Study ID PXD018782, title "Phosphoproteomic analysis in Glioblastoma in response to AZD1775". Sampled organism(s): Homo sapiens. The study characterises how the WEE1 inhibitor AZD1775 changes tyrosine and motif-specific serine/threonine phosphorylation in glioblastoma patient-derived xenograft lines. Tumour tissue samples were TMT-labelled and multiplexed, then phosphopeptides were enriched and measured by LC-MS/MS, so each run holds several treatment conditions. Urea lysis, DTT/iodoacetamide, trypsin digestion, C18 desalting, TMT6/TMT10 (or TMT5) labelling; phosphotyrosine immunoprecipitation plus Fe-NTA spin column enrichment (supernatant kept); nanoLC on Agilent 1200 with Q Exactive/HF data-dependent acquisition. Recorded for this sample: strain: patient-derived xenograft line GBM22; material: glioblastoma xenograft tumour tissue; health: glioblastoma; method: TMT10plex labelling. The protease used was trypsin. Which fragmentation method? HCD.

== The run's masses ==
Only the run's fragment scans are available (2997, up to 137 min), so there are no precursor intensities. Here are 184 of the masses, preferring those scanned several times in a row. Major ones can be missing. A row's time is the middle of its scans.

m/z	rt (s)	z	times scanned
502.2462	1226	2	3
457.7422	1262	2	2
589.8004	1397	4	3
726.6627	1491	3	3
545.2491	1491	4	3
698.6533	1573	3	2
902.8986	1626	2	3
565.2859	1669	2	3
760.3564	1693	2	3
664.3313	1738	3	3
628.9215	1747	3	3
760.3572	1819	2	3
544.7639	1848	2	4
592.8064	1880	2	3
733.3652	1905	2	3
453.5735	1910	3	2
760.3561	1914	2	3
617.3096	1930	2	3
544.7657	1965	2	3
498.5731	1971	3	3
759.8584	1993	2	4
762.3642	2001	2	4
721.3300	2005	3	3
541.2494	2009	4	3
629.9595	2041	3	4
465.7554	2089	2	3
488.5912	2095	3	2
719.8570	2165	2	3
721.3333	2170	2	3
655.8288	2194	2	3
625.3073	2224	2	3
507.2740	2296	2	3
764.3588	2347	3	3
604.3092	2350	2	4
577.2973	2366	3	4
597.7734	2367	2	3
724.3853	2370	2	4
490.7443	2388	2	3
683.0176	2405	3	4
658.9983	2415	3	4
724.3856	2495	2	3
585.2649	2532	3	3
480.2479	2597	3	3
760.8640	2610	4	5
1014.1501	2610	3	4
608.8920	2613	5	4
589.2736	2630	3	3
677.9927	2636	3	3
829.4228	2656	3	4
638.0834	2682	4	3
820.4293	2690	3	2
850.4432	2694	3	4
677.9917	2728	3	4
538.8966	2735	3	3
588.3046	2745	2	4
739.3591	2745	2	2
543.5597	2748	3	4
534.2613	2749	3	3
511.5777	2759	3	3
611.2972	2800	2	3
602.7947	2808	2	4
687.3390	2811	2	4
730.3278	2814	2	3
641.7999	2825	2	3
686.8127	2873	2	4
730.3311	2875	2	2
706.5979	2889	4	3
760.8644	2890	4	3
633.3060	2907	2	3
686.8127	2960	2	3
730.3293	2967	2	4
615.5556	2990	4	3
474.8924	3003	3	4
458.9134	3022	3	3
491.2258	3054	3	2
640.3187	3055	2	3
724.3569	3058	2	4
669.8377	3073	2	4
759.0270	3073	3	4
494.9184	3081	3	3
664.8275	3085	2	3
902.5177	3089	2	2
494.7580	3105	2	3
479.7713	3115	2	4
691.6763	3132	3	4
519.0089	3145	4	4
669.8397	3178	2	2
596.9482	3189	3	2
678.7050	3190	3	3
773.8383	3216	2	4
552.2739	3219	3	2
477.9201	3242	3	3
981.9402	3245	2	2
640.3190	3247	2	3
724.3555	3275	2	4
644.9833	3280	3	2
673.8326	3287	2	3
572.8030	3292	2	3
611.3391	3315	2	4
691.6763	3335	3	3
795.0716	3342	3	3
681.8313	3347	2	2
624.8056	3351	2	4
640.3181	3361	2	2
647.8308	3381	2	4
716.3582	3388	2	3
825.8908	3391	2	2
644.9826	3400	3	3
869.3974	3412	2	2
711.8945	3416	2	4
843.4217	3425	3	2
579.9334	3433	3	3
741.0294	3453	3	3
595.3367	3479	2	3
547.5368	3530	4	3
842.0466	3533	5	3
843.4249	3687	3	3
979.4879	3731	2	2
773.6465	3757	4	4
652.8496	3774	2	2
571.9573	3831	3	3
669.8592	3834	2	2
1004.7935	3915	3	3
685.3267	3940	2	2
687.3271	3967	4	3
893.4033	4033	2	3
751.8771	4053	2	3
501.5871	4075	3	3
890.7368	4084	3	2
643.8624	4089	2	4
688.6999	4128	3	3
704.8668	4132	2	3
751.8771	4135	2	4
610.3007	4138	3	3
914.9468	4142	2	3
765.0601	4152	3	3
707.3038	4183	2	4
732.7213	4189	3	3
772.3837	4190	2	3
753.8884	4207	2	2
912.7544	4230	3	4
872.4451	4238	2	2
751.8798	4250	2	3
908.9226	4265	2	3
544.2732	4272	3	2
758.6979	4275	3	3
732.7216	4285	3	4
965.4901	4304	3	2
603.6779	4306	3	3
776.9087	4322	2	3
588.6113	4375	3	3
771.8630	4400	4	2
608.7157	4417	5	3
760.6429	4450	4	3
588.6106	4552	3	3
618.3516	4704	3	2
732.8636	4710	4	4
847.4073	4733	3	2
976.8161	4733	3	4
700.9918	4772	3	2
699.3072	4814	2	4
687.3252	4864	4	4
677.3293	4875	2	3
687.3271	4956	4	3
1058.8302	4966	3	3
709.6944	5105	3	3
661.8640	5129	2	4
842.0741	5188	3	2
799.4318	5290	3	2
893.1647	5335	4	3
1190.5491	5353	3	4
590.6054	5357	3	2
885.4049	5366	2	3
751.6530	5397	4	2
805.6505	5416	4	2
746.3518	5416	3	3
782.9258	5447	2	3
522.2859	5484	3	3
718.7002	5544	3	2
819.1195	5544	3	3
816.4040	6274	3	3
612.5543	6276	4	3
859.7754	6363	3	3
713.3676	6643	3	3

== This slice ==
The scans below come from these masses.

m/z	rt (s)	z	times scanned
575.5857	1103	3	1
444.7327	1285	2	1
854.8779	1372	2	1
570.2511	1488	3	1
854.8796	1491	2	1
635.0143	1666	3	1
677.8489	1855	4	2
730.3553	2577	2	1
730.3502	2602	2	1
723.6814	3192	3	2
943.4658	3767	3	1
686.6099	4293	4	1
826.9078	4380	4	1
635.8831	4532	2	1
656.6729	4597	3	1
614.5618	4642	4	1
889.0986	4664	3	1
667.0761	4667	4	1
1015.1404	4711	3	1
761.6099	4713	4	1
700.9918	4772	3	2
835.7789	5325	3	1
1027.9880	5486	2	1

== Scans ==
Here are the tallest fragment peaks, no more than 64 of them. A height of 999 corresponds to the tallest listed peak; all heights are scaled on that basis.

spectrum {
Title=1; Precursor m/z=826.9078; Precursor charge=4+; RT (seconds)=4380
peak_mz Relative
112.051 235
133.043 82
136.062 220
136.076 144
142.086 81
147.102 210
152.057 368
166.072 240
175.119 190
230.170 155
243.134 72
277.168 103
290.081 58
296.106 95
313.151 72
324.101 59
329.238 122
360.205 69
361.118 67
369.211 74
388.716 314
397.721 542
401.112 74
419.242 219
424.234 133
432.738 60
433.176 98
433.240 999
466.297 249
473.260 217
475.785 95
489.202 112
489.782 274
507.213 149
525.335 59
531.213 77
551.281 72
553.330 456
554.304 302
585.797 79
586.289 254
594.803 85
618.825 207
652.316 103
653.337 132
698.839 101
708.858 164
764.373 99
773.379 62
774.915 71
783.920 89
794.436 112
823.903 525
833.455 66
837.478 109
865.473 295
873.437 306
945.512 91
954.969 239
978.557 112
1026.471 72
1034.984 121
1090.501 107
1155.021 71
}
Rank 1: (+229.16)-VHSPSGALEEC(+57.02)YVTEIDQDK(+229.16)Y(+79.97)AVR - 99%
Annotated peaks:
C(cam) immonium: 133.043
Y immonium: 136.076
y1: 175.119
whole tag: 230.170
LE internal: 243.134
b3++: 277.168
EC(+57.02) internal: 290.081
C(+57.02)Y-CO internal: 296.106
PSGA internal: 313.151
C(+57.02)Y internal: 324.101
b1: 329.238
b5-H2O++: 360.205
b5++: 369.211
b6-H2O++: 388.716
b6++: 397.721
b7-H2O++: 424.234
b7++: 433.240
b2: 466.297
y5++: 473.260
b8++: 489.782
a3: 525.335
b3: 553.330
b9++: 554.304
y7-H2O++: 585.797
y7-NH3++: 586.289
y7++: 594.803
b10++: 618.825
y8++: 652.316
b11++: 698.839
y9++: 708.858
y10-H2O++: 764.373
y10++: 773.379
b6: 794.436
y11++: 823.903
a7: 837.478
b7: 865.473
y12++: 873.437
y5: 945.512
y13++: 954.969
b8: 978.557
y14-NH3++: 1026.471
y14++: 1034.984
y15-H2O++: 1090.501
y16-H2O++: 1155.021

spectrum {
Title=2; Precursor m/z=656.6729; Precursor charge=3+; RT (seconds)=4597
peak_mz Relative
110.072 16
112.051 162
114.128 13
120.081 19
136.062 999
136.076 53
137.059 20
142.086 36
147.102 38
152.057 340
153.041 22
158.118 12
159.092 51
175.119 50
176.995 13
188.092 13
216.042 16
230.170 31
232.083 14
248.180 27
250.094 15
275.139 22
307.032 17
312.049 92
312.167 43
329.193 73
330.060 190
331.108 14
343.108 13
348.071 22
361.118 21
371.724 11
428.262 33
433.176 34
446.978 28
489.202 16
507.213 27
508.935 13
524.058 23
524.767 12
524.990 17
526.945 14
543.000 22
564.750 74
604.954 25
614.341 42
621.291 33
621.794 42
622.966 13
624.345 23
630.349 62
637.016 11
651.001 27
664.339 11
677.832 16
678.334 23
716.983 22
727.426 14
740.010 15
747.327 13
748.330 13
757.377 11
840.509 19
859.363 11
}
Rank 1: (+229.16)-ARPSEY(+79.97)DLLWVPGR - 90%
Annotated peaks:
Y immonium: 136.076
W immonium: 159.092
y1: 175.119
Y(ph) immonium: 216.042
whole tag: 230.170
y3-NH3: 312.167
y3: 329.193
y4: 428.262
b7++: 564.750
y5: 614.341
b8++: 621.291
b8++ 13C: 621.794
b9++: 677.832
b9++ 13C: 678.334
y6: 727.426
y7: 840.509

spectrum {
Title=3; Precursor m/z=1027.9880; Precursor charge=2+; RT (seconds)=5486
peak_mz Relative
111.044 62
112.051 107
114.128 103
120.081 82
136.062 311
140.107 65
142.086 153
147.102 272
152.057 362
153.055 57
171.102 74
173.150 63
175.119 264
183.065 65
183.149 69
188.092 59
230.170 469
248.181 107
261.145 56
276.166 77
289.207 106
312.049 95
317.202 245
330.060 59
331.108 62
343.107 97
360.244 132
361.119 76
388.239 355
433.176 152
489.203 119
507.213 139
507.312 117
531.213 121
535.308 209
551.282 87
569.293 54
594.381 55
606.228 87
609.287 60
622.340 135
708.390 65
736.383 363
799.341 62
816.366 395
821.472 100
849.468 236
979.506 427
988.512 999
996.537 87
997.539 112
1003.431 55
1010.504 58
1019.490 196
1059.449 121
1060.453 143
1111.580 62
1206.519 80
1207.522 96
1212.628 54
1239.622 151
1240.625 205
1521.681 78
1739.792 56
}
Rank 1: (+229.16)-SAFSNLFGGEPLSY(+79.97)TR - 90%
Annotated peaks:
F immonium: 120.081
y1: 175.119
whole tag: 230.170
y2: 276.166
a1: 289.207
b1: 317.202
a2: 360.244
b2: 388.239
a3: 507.312
b3: 535.308
y4: 606.228
b4: 622.340
a5: 708.390
b5: 736.383
y6-NH3: 799.341
y6: 816.366
a6: 821.472
b6: 849.468
b7-NH3: 979.506
b7: 996.537
y9: 1059.449
y9 13C: 1060.453
y10: 1206.519
y10 13C: 1207.522
b10: 1239.622
b10 13C: 1240.625

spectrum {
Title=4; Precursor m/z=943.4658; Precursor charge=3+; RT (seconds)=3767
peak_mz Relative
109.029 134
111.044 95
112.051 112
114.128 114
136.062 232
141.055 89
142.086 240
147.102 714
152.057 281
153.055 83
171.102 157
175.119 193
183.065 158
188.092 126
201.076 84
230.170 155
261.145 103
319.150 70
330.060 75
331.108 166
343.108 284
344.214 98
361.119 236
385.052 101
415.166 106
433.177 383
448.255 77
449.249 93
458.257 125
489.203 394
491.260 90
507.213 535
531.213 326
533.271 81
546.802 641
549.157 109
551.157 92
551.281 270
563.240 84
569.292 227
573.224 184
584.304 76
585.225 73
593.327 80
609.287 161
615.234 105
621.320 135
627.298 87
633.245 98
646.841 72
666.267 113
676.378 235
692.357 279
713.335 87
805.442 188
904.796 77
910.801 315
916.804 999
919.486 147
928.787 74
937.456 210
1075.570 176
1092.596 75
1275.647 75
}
Rank 1: (+229.16)-NNYALNTTATY(+79.97)AEPYRPIQYR - 60%; or (+229.16)-NNYALNTT(+79.97)ATYAEPYRPIQYR - 15%; or (+229.16)-NNYALNT(+79.97)TATYAEPYRPIQYR - 15%; or (+229.16)-NNYALNTTAT(+79.97)YAEPYRPIQYR - 10%
Annotated peaks (best match):
y1: 175.119
whole tag: 230.170
b1: 344.214
b2: 458.257
y8++: 546.802
a3: 593.327
b3: 621.320
y10++: 646.841
y5: 676.378
b4: 692.357
b5: 805.442
parent-H3PO4+++: 910.801
b6: 919.486
parent-H2O+++: 937.456
y8-NH3: 1075.570
y8: 1092.596
b10-H2O: 1275.647

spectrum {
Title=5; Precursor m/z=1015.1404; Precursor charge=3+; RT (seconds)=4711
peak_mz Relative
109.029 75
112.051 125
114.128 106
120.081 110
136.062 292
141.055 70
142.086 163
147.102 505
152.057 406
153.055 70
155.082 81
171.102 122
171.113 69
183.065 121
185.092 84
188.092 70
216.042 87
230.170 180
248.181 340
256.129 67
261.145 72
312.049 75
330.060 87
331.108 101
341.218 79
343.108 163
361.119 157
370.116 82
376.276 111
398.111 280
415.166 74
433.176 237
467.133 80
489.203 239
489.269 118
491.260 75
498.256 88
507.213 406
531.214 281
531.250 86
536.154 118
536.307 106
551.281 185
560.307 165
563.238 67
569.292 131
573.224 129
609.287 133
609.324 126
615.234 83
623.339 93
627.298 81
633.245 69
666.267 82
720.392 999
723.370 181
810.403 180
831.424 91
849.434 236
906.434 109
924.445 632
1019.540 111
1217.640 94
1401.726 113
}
Rank 1: (+229.16)-MQAYSNPGY(+79.97)SSFPSPTGLEPSC(+57.02)K(+229.16) - 85%; or (+229.16)-MQAYSNPGYS(+79.97)SFPSPTGLEPSC(+57.02)K(+229.16) - 5%
Annotated peaks (best match):
F immonium: 120.081
Y(ph) immonium: 216.042
whole tag: 230.170
PTG internal: 256.129
y1: 376.276
PGY(+79.97) internal: 398.111
b2: 489.269
PTGLE internal: 498.256
y2: 536.307
b3: 560.307
y9++: 609.324
y3: 623.339
y4: 720.392
b4: 723.370
b5: 810.403
y5-H2O: 831.424
y5: 849.434
b6-H2O: 906.434
b6: 924.445
y7: 1019.540
y9: 1217.640
y11: 1401.726

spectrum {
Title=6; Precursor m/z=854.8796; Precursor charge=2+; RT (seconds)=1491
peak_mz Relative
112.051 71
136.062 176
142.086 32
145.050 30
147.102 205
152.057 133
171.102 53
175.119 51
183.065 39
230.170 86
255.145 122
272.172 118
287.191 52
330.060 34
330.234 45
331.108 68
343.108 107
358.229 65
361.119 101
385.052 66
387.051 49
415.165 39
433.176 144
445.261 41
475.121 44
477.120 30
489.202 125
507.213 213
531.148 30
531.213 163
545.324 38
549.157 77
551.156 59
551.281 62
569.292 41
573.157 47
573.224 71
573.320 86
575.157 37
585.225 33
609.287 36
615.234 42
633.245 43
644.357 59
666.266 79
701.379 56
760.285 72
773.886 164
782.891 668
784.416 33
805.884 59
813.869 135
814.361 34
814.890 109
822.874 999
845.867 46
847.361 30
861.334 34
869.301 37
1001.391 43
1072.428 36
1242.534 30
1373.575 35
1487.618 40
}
Rank 1: (+229.16)-GASQAGM(+15.99)TGY(+79.97)GMPR - 98%
Annotated peaks:
y1: 175.119
whole tag: 230.170
y2-NH3: 255.145
y2: 272.172
b1: 287.191
a2: 330.234
b2: 358.229
b3: 445.261
a4: 545.324
b4: 573.320
b5: 644.357
b6: 701.379
y6: 760.285
b7-CH4SO: 784.416
parent-H3PO4++: 805.884
parent-CH4SO++: 822.874
parent-H2O++: 845.867
y7: 861.334
y9-CH4SO: 1001.391
y10-CH4SO: 1072.428
b11-CH4SO: 1242.534
b12-CH4SO: 1373.575

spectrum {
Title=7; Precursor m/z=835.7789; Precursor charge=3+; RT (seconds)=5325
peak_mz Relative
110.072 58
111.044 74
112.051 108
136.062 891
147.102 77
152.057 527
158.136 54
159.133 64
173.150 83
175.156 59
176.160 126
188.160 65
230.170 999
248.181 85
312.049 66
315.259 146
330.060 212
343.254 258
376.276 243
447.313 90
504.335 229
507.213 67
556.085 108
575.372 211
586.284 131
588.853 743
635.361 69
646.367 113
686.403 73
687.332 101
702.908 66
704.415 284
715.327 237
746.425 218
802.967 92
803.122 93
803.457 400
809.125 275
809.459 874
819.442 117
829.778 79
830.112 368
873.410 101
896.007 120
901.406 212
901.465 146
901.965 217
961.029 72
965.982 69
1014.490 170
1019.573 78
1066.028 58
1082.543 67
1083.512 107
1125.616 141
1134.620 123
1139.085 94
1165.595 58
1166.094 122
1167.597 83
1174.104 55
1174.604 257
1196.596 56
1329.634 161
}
Rank 1: (+229.16)-LY(+79.97)EWISIDK(+229.16)DEAGAK(+229.16) - 99%
Annotated peaks:
whole tag: 230.170
a1: 315.259
b1: 343.254
y1: 376.276
y2: 447.313
y3: 504.335
y4: 575.372
b2: 586.284
y7++: 588.853
y8++: 646.367
y5-H2O: 686.403
a3: 687.332
y9++: 702.908
y5: 704.415
b3: 715.327
y10++: 746.425
y11++: 802.967
parent-H3PO4+++: 803.122
y6: 819.442
parent-H2O+++: 829.778
parent-NH3+++: 830.112
a4: 873.410
y12++: 896.007
b4: 901.406
b10++: 901.465
b10++ 13C: 901.965
b11++: 965.982
b5: 1014.490
b6-H2O: 1083.512
b7-H2O: 1196.596
b8: 1329.634

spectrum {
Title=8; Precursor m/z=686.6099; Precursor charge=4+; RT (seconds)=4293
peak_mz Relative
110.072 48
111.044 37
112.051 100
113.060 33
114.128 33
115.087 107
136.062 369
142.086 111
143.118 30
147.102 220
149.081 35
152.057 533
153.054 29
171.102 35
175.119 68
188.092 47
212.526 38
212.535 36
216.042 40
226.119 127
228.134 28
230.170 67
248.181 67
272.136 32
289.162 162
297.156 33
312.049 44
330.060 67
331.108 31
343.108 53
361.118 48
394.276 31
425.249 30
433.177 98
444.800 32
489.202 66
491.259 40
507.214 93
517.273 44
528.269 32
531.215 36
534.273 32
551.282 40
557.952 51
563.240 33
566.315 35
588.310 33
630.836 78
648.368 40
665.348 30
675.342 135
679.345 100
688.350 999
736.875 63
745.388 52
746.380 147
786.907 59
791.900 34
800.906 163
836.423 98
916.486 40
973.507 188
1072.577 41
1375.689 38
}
Rank 1: (+229.16)-K(+229.16)TVTY(+79.97)EDPQAVGGLASALDNR - 99%
Annotated peaks:
y1: 175.119
Y(ph) immonium: 216.042
PQ internal: 226.119
AVG internal: 228.134
whole tag: 230.170
y2-NH3: 272.136
y2: 289.162
PQA internal: 297.156
b3++: 394.276
b4++: 444.800
y4: 517.273
b5++: 566.315
y5: 588.310
b6++: 630.836
y6: 675.342
b7-H2O++: 679.345
b7++: 688.350
b8++: 736.875
y7: 746.380
b9-H2O++: 791.900
b9++: 800.906
b10++: 836.423
y9: 916.486
y10: 973.507
y11: 1072.577
b7: 1375.689

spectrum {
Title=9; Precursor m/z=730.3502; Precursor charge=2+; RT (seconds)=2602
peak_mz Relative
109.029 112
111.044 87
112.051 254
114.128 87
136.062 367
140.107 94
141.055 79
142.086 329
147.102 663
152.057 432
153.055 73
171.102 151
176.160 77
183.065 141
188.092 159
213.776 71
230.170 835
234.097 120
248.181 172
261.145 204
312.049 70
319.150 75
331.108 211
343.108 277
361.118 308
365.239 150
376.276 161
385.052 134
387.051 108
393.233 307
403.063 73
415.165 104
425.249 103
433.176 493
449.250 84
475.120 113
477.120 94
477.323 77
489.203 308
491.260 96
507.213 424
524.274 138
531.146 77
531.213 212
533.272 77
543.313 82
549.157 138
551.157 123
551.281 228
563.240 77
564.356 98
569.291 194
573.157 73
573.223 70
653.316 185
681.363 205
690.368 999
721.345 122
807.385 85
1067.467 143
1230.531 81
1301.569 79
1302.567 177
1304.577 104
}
Rank 1: (+229.16)-YMEY(+79.97)STK(+229.16) - 90%
Annotated peaks:
whole tag: 230.170
a1: 365.239
y1: 376.276
b1: 393.233
y2: 477.323
b2: 524.274
y3: 564.356
b3: 653.316
parent-H3PO4++: 681.363
parent-H2O++: 721.345
y4: 807.385
y6: 1067.467

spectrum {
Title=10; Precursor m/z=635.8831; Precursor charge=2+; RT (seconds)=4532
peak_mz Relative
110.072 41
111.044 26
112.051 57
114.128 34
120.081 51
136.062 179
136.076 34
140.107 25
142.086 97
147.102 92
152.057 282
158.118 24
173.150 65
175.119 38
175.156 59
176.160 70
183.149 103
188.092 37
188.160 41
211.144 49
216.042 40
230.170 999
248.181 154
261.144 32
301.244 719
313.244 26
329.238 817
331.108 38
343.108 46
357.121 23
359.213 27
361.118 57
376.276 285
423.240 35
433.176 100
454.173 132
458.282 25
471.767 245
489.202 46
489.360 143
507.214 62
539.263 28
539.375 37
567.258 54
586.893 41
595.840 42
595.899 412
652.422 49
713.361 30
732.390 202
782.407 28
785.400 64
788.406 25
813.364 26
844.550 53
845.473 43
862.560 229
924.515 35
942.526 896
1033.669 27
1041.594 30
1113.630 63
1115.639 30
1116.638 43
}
Rank 1: no peptide assigned

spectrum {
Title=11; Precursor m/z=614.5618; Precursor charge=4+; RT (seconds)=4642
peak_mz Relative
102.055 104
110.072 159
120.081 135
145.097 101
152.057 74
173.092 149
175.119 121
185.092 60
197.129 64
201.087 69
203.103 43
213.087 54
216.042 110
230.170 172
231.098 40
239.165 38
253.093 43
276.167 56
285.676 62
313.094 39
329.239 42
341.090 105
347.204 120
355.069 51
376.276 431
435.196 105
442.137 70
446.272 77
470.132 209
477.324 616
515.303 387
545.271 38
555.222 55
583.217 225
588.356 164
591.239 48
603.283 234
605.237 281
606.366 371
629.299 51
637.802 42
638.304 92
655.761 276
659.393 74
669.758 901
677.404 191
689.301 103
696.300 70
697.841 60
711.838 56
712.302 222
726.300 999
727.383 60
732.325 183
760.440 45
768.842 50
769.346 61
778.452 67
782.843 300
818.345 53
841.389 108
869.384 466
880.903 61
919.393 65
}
Rank 1: (+229.16)-EEDEHPY(+79.97)ELLLTAETK(+229.16) - 99%
Annotated peaks:
E immonium: 102.055
H immonium: 110.072
TA-CO internal: 145.097
TA internal: 173.092
AE internal: 201.087
ET-CO internal: 203.103
ET-H2O internal: 213.087
Y(ph) immonium: 216.042
whole tag: 230.170
ET internal: 231.098
y2++: 239.165
PY(+79.97)-CO internal: 313.094
PY(+79.97) internal: 341.090
y1: 376.276
b5++: 435.196
y6++: 446.272
PY(+79.97)E internal: 470.132
y2: 477.324
PY(+79.97)EL internal: 583.217
y3-H2O: 588.356
b3: 603.283
b7++: 605.237
y3: 606.366
y4-H2O: 659.393
b8++: 669.758
y4: 677.404
PY(+79.97)ELL internal: 696.300
b9++: 726.300
b4: 732.325
y5-H2O: 760.440
y5: 778.452
b10++: 782.843
a5: 841.389
b5: 869.384
b12-H2O++: 880.903

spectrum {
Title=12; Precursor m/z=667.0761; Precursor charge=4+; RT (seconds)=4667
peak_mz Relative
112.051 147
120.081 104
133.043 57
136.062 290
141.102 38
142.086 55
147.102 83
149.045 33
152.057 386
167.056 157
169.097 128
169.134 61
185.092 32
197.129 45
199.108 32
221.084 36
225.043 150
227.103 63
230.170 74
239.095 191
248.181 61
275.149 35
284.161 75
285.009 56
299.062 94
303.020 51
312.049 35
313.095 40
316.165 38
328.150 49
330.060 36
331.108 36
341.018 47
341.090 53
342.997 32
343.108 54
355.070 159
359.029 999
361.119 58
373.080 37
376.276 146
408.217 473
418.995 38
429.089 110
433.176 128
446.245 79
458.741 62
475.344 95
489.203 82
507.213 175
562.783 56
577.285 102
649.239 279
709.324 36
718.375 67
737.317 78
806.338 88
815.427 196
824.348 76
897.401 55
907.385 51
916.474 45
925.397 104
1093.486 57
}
Rank 1: (+229.16)-ESMC(+57.02)STPAFPVSPETPY(+79.97)VK(+229.16) - 99%
Annotated peaks:
F immonium: 120.081
C(cam) immonium: 133.043
whole tag: 230.170
PVS internal: 284.161
PAF internal: 316.165
PET internal: 328.150
y1: 376.276
y4++: 408.217
b2: 446.245
y5++: 458.741
y2: 475.344
y7-H2O++: 562.783
b3: 577.285
a4: 709.324
y3: 718.375
b4: 737.317
b5-H2O: 806.338
y4: 815.427
b5: 824.348
a6: 897.401
b6-H2O: 907.385
y5: 916.474
b6: 925.397
b8: 1093.486

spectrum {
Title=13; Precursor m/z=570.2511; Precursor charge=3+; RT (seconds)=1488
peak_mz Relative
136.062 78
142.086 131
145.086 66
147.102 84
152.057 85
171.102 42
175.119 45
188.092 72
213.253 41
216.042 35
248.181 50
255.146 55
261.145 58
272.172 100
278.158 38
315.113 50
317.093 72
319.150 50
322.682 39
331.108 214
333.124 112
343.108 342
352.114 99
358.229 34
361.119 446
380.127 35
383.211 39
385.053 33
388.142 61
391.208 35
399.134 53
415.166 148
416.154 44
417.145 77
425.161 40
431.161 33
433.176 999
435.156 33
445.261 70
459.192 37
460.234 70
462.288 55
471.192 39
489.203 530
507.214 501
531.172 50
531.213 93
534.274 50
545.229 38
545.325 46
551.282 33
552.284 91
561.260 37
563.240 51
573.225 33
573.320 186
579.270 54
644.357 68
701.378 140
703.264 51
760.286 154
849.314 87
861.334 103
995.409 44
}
Same neutral mass as scan 6, at another charge and at about the same time. The peaks in common include scan 6's b3, b4, b5, b6, y1, y2, y6 and y7.
Rank 1: (+229.16)-GASQAGM(+15.99)TGY(+79.97)GMPR - 99%
Annotated peaks:
y1: 175.119
Y(ph) immonium: 216.042
y2-NH3: 255.146
y2: 272.172
b2: 358.229
b3: 445.261
y4: 460.234
a4: 545.325
b4: 573.320
b5: 644.357
b6: 701.378
y5: 703.264
y6: 760.286
y7: 861.334

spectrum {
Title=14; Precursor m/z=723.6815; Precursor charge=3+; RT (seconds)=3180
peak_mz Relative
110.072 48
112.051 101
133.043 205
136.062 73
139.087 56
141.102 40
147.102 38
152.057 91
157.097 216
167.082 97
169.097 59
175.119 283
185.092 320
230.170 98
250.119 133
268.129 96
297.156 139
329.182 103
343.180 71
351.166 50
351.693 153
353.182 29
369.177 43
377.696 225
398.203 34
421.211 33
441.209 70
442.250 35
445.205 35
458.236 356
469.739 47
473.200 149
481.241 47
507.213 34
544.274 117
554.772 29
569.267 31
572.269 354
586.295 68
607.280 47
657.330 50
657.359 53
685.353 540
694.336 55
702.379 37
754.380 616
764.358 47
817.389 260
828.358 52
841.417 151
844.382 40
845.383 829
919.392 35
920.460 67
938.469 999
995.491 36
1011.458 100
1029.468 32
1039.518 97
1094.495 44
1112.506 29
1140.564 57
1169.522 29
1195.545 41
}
Rank 1: (+229.16)-Y(+79.97)VLC(+57.02)PSTTPSPAQPADR - 99%
Annotated peaks:
C(cam) immonium: 133.043
PA-CO internal: 141.102
PS-CO internal: 157.097
PS-H2O internal: 167.082
PA internal: 169.097
y1: 175.119
PS internal: 185.092
whole tag: 230.170
PAQ internal: 297.156
PSPA internal: 353.182
y7++: 377.696
y8++: 421.211
y4-NH3: 441.209
a1: 445.205
y4: 458.236
y9++: 469.739
b1: 473.200
PSPAQ internal: 481.241
a2: 544.274
y5-NH3: 569.267
b2: 572.269
y5: 586.295
y6: 657.330
a3: 657.359
b3: 685.353
y7: 754.380
a4: 817.389
y8: 841.417
b4: 845.383
y9-H2O: 920.460
y9: 938.469
b6-H2O: 1011.458
b6: 1029.468
y10: 1039.518
b7-H2O: 1112.506
y11: 1140.564

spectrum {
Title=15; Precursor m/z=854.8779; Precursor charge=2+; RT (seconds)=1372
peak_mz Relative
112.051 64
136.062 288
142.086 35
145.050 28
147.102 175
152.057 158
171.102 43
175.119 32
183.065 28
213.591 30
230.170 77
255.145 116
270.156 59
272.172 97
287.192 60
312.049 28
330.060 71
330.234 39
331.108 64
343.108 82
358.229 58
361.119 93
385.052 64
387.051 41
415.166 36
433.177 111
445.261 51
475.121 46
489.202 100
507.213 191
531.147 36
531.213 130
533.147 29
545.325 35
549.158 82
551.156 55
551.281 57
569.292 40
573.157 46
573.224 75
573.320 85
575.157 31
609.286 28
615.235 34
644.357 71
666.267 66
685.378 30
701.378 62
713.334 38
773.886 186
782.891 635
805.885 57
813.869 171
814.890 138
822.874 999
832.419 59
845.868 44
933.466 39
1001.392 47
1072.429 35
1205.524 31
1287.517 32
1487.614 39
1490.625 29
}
The same precursor as scan 6, but 2 min earlier. A modification may sit on another residue here, which would move the fragments between the two sites. The peaks in common include that scan's b1, b2, b3, b4, b5, b6, y1 and y2.
Rank 1: (+229.16)-GASQAGMTGY(+79.97)GM(+15.99)PR - 90%
Annotated peaks:
y1: 175.119
whole tag: 230.170
y2-NH3: 255.145
y2: 272.172
b1: 287.192
a2: 330.234
b2: 358.229
b3: 445.261
a4: 545.325
b4: 573.320
b5: 644.357
b6: 701.378
parent-H3PO4++: 805.885
parent-CH4SO++: 822.874
b7: 832.419
parent-H2O++: 845.868
b8: 933.466
y9-CH4SO: 1001.392
y10-CH4SO: 1072.429
y12-CH4SO: 1287.517

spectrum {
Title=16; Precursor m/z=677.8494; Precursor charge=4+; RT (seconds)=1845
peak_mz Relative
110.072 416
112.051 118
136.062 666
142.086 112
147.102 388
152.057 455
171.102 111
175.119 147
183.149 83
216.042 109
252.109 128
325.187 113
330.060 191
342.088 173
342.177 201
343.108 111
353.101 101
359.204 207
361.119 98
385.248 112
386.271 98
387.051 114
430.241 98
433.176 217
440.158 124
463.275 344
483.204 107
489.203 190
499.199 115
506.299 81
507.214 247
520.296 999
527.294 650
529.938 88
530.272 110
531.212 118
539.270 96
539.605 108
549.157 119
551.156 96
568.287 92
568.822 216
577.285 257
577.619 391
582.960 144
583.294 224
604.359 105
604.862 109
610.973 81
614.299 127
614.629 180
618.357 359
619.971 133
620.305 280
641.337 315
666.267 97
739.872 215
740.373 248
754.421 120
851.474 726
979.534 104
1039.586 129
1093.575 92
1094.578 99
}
Rank 1: (+229.16)-RPAGSVQNPVY(+79.97)HNQPLNPAPSR - 99%
Annotated peaks:
H immonium: 110.072
y3-H2O++: 171.102
y1: 175.119
Y(ph) immonium: 216.042
HN internal: 252.109
PLN internal: 325.187
y3-NH3: 342.177
VY(+79.97) internal: 343.108
y3: 359.204
b1: 386.271
y4: 430.241
PVY(+79.97) internal: 440.158
b7++: 463.275
b8++: 520.296
y5: 527.294
b12+++: 539.270
b12+++ 13C: 539.605
b9++: 568.822
b13+++: 577.285
b13+++ 13C: 577.619
b10++: 618.357
b14+++: 619.971
b14+++ 13C: 620.305
y6: 641.337
b11++: 739.872
b11++ 13C: 740.373
y7: 754.421
y8: 851.474
y9: 979.534
b8: 1039.586
y10: 1093.575
y10 13C: 1094.578

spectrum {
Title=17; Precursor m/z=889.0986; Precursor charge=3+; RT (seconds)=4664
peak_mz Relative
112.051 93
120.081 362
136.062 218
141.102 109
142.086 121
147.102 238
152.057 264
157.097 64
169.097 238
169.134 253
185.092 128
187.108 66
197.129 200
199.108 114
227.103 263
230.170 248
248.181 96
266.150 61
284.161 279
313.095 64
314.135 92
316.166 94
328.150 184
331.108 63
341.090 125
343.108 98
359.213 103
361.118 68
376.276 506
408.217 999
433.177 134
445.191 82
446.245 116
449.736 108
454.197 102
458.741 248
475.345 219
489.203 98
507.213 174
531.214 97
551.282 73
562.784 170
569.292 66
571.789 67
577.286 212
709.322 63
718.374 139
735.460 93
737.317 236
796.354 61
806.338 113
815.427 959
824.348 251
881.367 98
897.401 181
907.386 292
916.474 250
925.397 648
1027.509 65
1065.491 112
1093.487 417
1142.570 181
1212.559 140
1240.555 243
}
The same neutral mass as scan 12, in a different charge state and at about the same time. The peaks in common include that scan's b8, y1, y2, y3, y4, y4++, y5 and y5++.
Rank 1: (+229.16)-ESMC(+57.02)STPAFPVSPETPY(+79.97)VK(+229.16) - 99%
Annotated peaks:
F immonium: 120.081
PA-CO internal: 141.102
SP-CO internal: 157.097
PA internal: 169.097
PV-CO internal: 169.134
SP internal: 185.092
VS internal: 187.108
PV internal: 197.129
TP internal: 199.108
PE internal: 227.103
whole tag: 230.170
PVS-H2O internal: 266.150
PVS internal: 284.161
PY(+79.97)-CO internal: 313.095
SPE internal: 314.135
PAF internal: 316.166
PET internal: 328.150
PY(+79.97) internal: 341.090
Y(+79.97)V internal: 343.108
b1: 359.213
y1: 376.276
y4++: 408.217
b2: 446.245
y5-H2O++: 449.736
y5++: 458.741
y2: 475.345
y7-H2O++: 562.784
y7++: 571.789
b3: 577.286
a4: 709.322
y3: 718.374
b4: 737.317
a5: 796.354
b5-H2O: 806.338
y4: 815.427
b5: 824.348
a6: 897.401
b6-H2O: 907.386
y5: 916.474
b6: 925.397
y6-H2O: 1027.509
a8: 1065.491
b8: 1093.487
y7: 1142.570
a9: 1212.559
b9: 1240.555

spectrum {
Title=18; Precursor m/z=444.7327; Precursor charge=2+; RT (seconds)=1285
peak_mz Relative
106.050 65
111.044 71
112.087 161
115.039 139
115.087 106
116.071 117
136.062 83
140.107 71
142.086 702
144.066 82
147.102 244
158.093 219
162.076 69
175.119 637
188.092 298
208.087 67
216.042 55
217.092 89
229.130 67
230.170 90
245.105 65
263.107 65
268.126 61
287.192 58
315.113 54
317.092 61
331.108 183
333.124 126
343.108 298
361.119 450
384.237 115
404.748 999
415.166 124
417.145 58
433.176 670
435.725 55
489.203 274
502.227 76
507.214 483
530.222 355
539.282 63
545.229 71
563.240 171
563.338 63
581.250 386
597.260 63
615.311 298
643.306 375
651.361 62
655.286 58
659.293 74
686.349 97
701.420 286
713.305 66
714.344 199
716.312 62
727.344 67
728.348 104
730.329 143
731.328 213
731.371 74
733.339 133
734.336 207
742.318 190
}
Rank 1: unassigned

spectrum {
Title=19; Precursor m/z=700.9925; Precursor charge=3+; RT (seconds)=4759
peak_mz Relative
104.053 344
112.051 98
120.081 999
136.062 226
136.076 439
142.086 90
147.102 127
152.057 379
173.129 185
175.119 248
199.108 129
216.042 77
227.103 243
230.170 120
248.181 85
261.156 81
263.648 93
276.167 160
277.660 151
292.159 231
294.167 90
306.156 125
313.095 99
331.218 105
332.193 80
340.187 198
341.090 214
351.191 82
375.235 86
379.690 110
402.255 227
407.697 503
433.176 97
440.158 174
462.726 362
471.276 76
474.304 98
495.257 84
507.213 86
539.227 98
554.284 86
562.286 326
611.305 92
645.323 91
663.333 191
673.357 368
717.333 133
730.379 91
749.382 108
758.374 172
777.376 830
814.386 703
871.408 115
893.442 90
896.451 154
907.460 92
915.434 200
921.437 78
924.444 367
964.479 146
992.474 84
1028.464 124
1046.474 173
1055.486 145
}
Rank 1: (+229.16)-TAC(+57.02)TNFMMTPY(+79.97)VVTR - 99%
Annotated peaks:
M immonium: 104.053
F immonium: 120.081
Y immonium: 136.076
y1: 175.119
TP internal: 199.108
Y(ph) immonium: 216.042
whole tag: 230.170
y2: 276.167
PY(+79.97)-CO internal: 313.095
b1: 331.218
PY(+79.97) internal: 341.090
y3: 375.235
b2: 402.255
y6++: 407.697
PY(+79.97)V internal: 440.158
y4: 474.304
PY(+79.97)VV internal: 539.227
b3: 562.286
b4-H2O: 645.323
b4: 663.333
y5: 717.333
a5: 749.382
b5: 777.376
y6: 814.386
a6: 896.451
y7: 915.434
b6: 924.444
y8-H2O: 1028.464
y8: 1046.474
b7: 1055.486

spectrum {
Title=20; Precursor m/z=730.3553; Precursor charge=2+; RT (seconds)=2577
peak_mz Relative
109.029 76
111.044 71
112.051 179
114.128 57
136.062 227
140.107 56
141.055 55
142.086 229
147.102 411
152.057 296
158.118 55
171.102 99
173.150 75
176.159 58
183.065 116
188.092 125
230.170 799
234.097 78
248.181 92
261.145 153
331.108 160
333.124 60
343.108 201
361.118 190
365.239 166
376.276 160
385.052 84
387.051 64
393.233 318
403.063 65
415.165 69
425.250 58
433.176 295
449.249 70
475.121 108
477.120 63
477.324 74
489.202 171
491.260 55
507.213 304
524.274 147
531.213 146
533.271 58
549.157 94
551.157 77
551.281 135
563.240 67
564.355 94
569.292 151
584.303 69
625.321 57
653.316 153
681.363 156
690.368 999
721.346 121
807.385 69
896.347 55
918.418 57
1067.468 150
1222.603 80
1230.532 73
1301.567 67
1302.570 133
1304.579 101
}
The same precursor as scan 9 and at about the same time. The peaks in common include that scan's b1, b2, b3, y1, y2, y3, y4 and y6.
Rank 1: (+229.16)-YMEY(+79.97)STK(+229.16) - 99%
Annotated peaks:
whole tag: 230.170
a1: 365.239
y1: 376.276
b1: 393.233
y2: 477.324
b2: 524.274
y3: 564.355
a3: 625.321
b3: 653.316
parent-H3PO4++: 681.363
parent-H2O++: 721.346
y4: 807.385
b4: 896.347
y5-H2O: 918.418
y6: 1067.468

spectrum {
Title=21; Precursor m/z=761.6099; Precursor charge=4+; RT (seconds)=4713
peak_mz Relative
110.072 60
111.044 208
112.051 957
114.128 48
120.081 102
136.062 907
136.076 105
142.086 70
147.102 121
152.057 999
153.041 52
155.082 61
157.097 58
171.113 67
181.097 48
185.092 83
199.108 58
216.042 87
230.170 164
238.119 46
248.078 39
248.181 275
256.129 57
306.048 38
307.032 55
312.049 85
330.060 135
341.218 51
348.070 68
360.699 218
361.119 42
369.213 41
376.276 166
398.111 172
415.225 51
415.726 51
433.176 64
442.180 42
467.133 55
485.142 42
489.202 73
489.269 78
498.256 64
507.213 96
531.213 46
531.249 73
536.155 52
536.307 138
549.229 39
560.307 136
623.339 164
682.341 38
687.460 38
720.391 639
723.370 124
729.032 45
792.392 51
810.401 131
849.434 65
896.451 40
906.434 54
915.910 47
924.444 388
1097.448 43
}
Same neutral mass as scan 5, in a different charge state and at about the same time. Shared peaks include scan 5's b4, b5, b6, y1, y2, y3, y4 and y5.
Rank 1: (+229.16)-MQAYSNPGY(+79.97)SSFPSPTGLEPSC(+57.02)K(+229.16) - 55%; or (+229.16)-MQAYSNPGYSSFPS(+79.97)PTGLEPSC(+57.02)K(+229.16) - 20%; or (+229.16)-MQAYSNPGYS(+79.97)SFPSPTGLEPSC(+57.02)K(+229.16) - 5%; or (+229.16)-MQAYSNPGYSS(+79.97)FPSPTGLEPSC(+57.02)K(+229.16) - 5%
Annotated peaks (best match):
F immonium: 120.081
Y immonium: 136.076
Y(ph) immonium: 216.042
whole tag: 230.170
PTG-H2O internal: 238.119
PTG internal: 256.129
y4++: 360.699
PTGL internal: 369.213
y1: 376.276
PGY(+79.97) internal: 398.111
PGY(+79.97)S internal: 485.142
b2: 489.269
PTGLE internal: 498.256
y2: 536.307
b3: 560.307
y3: 623.339
y4: 720.391
b4: 723.370
b5-H2O: 792.392
b5: 810.401
y5: 849.434
a6: 896.451
b6-H2O: 906.434
b6: 924.444

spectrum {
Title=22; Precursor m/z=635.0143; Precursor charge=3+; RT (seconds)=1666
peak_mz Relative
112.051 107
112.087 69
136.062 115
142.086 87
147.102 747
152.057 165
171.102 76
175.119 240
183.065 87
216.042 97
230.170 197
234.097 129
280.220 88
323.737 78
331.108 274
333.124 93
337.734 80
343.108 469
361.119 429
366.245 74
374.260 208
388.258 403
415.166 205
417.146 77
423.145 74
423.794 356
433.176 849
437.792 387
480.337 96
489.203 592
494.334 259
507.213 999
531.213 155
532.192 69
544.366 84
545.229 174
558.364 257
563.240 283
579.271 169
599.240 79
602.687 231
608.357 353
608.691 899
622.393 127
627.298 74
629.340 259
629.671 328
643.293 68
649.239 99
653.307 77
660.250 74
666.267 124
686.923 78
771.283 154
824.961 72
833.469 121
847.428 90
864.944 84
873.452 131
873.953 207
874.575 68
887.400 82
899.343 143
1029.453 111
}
Rank 1: (+229.16)-K(+229.16)STVLQQQY(+79.97)NR - 99%
Annotated peaks:
R-NH3 immonium: 112.087
y1: 175.119
Y(ph) immonium: 216.042
whole tag: 230.170
b2++: 337.734
b3++: 388.258
b4++: 437.792
b5++: 494.334
y3: 532.192
b6++: 558.364
b7++: 622.393
parent-NH3+++: 629.340
parent-NH3+++ 13C: 629.671
y4: 660.250
y5-NH3: 771.283
b4: 874.575
y6-NH3: 899.343
y7: 1029.453

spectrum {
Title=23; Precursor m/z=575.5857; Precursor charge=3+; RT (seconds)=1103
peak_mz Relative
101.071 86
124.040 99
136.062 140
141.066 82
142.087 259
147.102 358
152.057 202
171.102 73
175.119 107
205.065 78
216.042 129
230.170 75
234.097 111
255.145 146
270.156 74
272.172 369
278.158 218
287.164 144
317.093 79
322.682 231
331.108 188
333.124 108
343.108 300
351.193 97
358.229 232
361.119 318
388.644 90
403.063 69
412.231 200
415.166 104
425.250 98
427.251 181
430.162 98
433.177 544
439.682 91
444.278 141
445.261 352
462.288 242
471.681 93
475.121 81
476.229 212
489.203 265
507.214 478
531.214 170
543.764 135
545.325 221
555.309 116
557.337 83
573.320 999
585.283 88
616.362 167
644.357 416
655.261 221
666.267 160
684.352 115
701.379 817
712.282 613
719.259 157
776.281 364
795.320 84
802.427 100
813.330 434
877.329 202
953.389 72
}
Relative to scan 6, this peptide measures about 15.99 Da heavier. The peaks in common include that scan's b2, b3, b4, b5, b6, y1 and y2. Shifted by that mass: scan 6's y6 to 776.281, y7 to 877.329.
Rank 1: (+229.16)-GASQAGM(+15.99)TGY(+79.97)GM(+15.99)PR - 99%
Annotated peaks:
Q immonium: 101.071
y1: 175.119
Y(ph) immonium: 216.042
whole tag: 230.170
y2-NH3: 255.145
y2: 272.172
b2: 358.229
y6++: 388.644
y4-CH4SO: 412.231
b3-H2O: 427.251
y7-H2O++: 430.162
b3: 445.261
y4: 476.229
a4: 545.325
b4-H2O: 555.309
b4: 573.320
a5: 616.362
b5: 644.357
y5-CH4SO: 655.261
b6-NH3: 684.352
b6: 701.379
y6-CH4SO: 712.282
y5: 719.259
y6: 776.281
y7-CH4SO: 813.330
y7: 877.329

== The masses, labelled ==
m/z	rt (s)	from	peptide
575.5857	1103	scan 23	(+229.16)-GASQAGM(+15.99)TGY(+79.97)GM(+15.99)PR
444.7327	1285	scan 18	no label
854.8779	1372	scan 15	(+229.16)-GASQAGMTGY(+79.97)GM(+15.99)PR
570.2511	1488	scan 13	(+229.16)-GASQAGM(+15.99)TGY(+79.97)GMPR
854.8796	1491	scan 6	(+229.16)-GASQAGM(+15.99)TGY(+79.97)GMPR
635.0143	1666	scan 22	(+229.16)-K(+229.16)STVLQQQY(+79.97)NR
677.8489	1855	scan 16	(+229.16)-RPAGSVQNPVY(+79.97)HNQPLNPAPSR
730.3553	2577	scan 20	(+229.16)-YMEY(+79.97)STK(+229.16)
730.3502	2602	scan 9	(+229.16)-YMEY(+79.97)STK(+229.16)
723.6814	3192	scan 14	(+229.16)-Y(+79.97)VLC(+57.02)PSTTPSPAQPADR
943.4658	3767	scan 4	(+229.16)-NNYALNTTATY(+79.97)AEPYRPIQYR (site uncertain)
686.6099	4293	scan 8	(+229.16)-K(+229.16)TVTY(+79.97)EDPQAVGGLASALDNR
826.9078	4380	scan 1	(+229.16)-VHSPSGALEEC(+57.02)YVTEIDQDK(+229.16)Y(+79.97)AVR
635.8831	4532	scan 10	no label
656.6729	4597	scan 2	(+229.16)-ARPSEY(+79.97)DLLWVPGR
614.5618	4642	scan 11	(+229.16)-EEDEHPY(+79.97)ELLLTAETK(+229.16)
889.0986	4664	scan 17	(+229.16)-ESMC(+57.02)STPAFPVSPETPY(+79.97)VK(+229.16)
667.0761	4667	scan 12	(+229.16)-ESMC(+57.02)STPAFPVSPETPY(+79.97)VK(+229.16)
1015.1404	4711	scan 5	(+229.16)-MQAYSNPGY(+79.97)SSFPSPTGLEPSC(+57.02)K(+229.16) (site uncertain)
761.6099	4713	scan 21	(+229.16)-MQAYSNPGY(+79.97)SSFPSPTGLEPSC(+57.02)K(+229.16) (site uncertain)
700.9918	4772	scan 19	(+229.16)-TAC(+57.02)TNFMMTPY(+79.97)VVTR
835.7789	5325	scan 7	(+229.16)-LY(+79.97)EWISIDK(+229.16)DEAGAK(+229.16)
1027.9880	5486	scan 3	(+229.16)-SAFSNLFGGEPLSY(+79.97)TR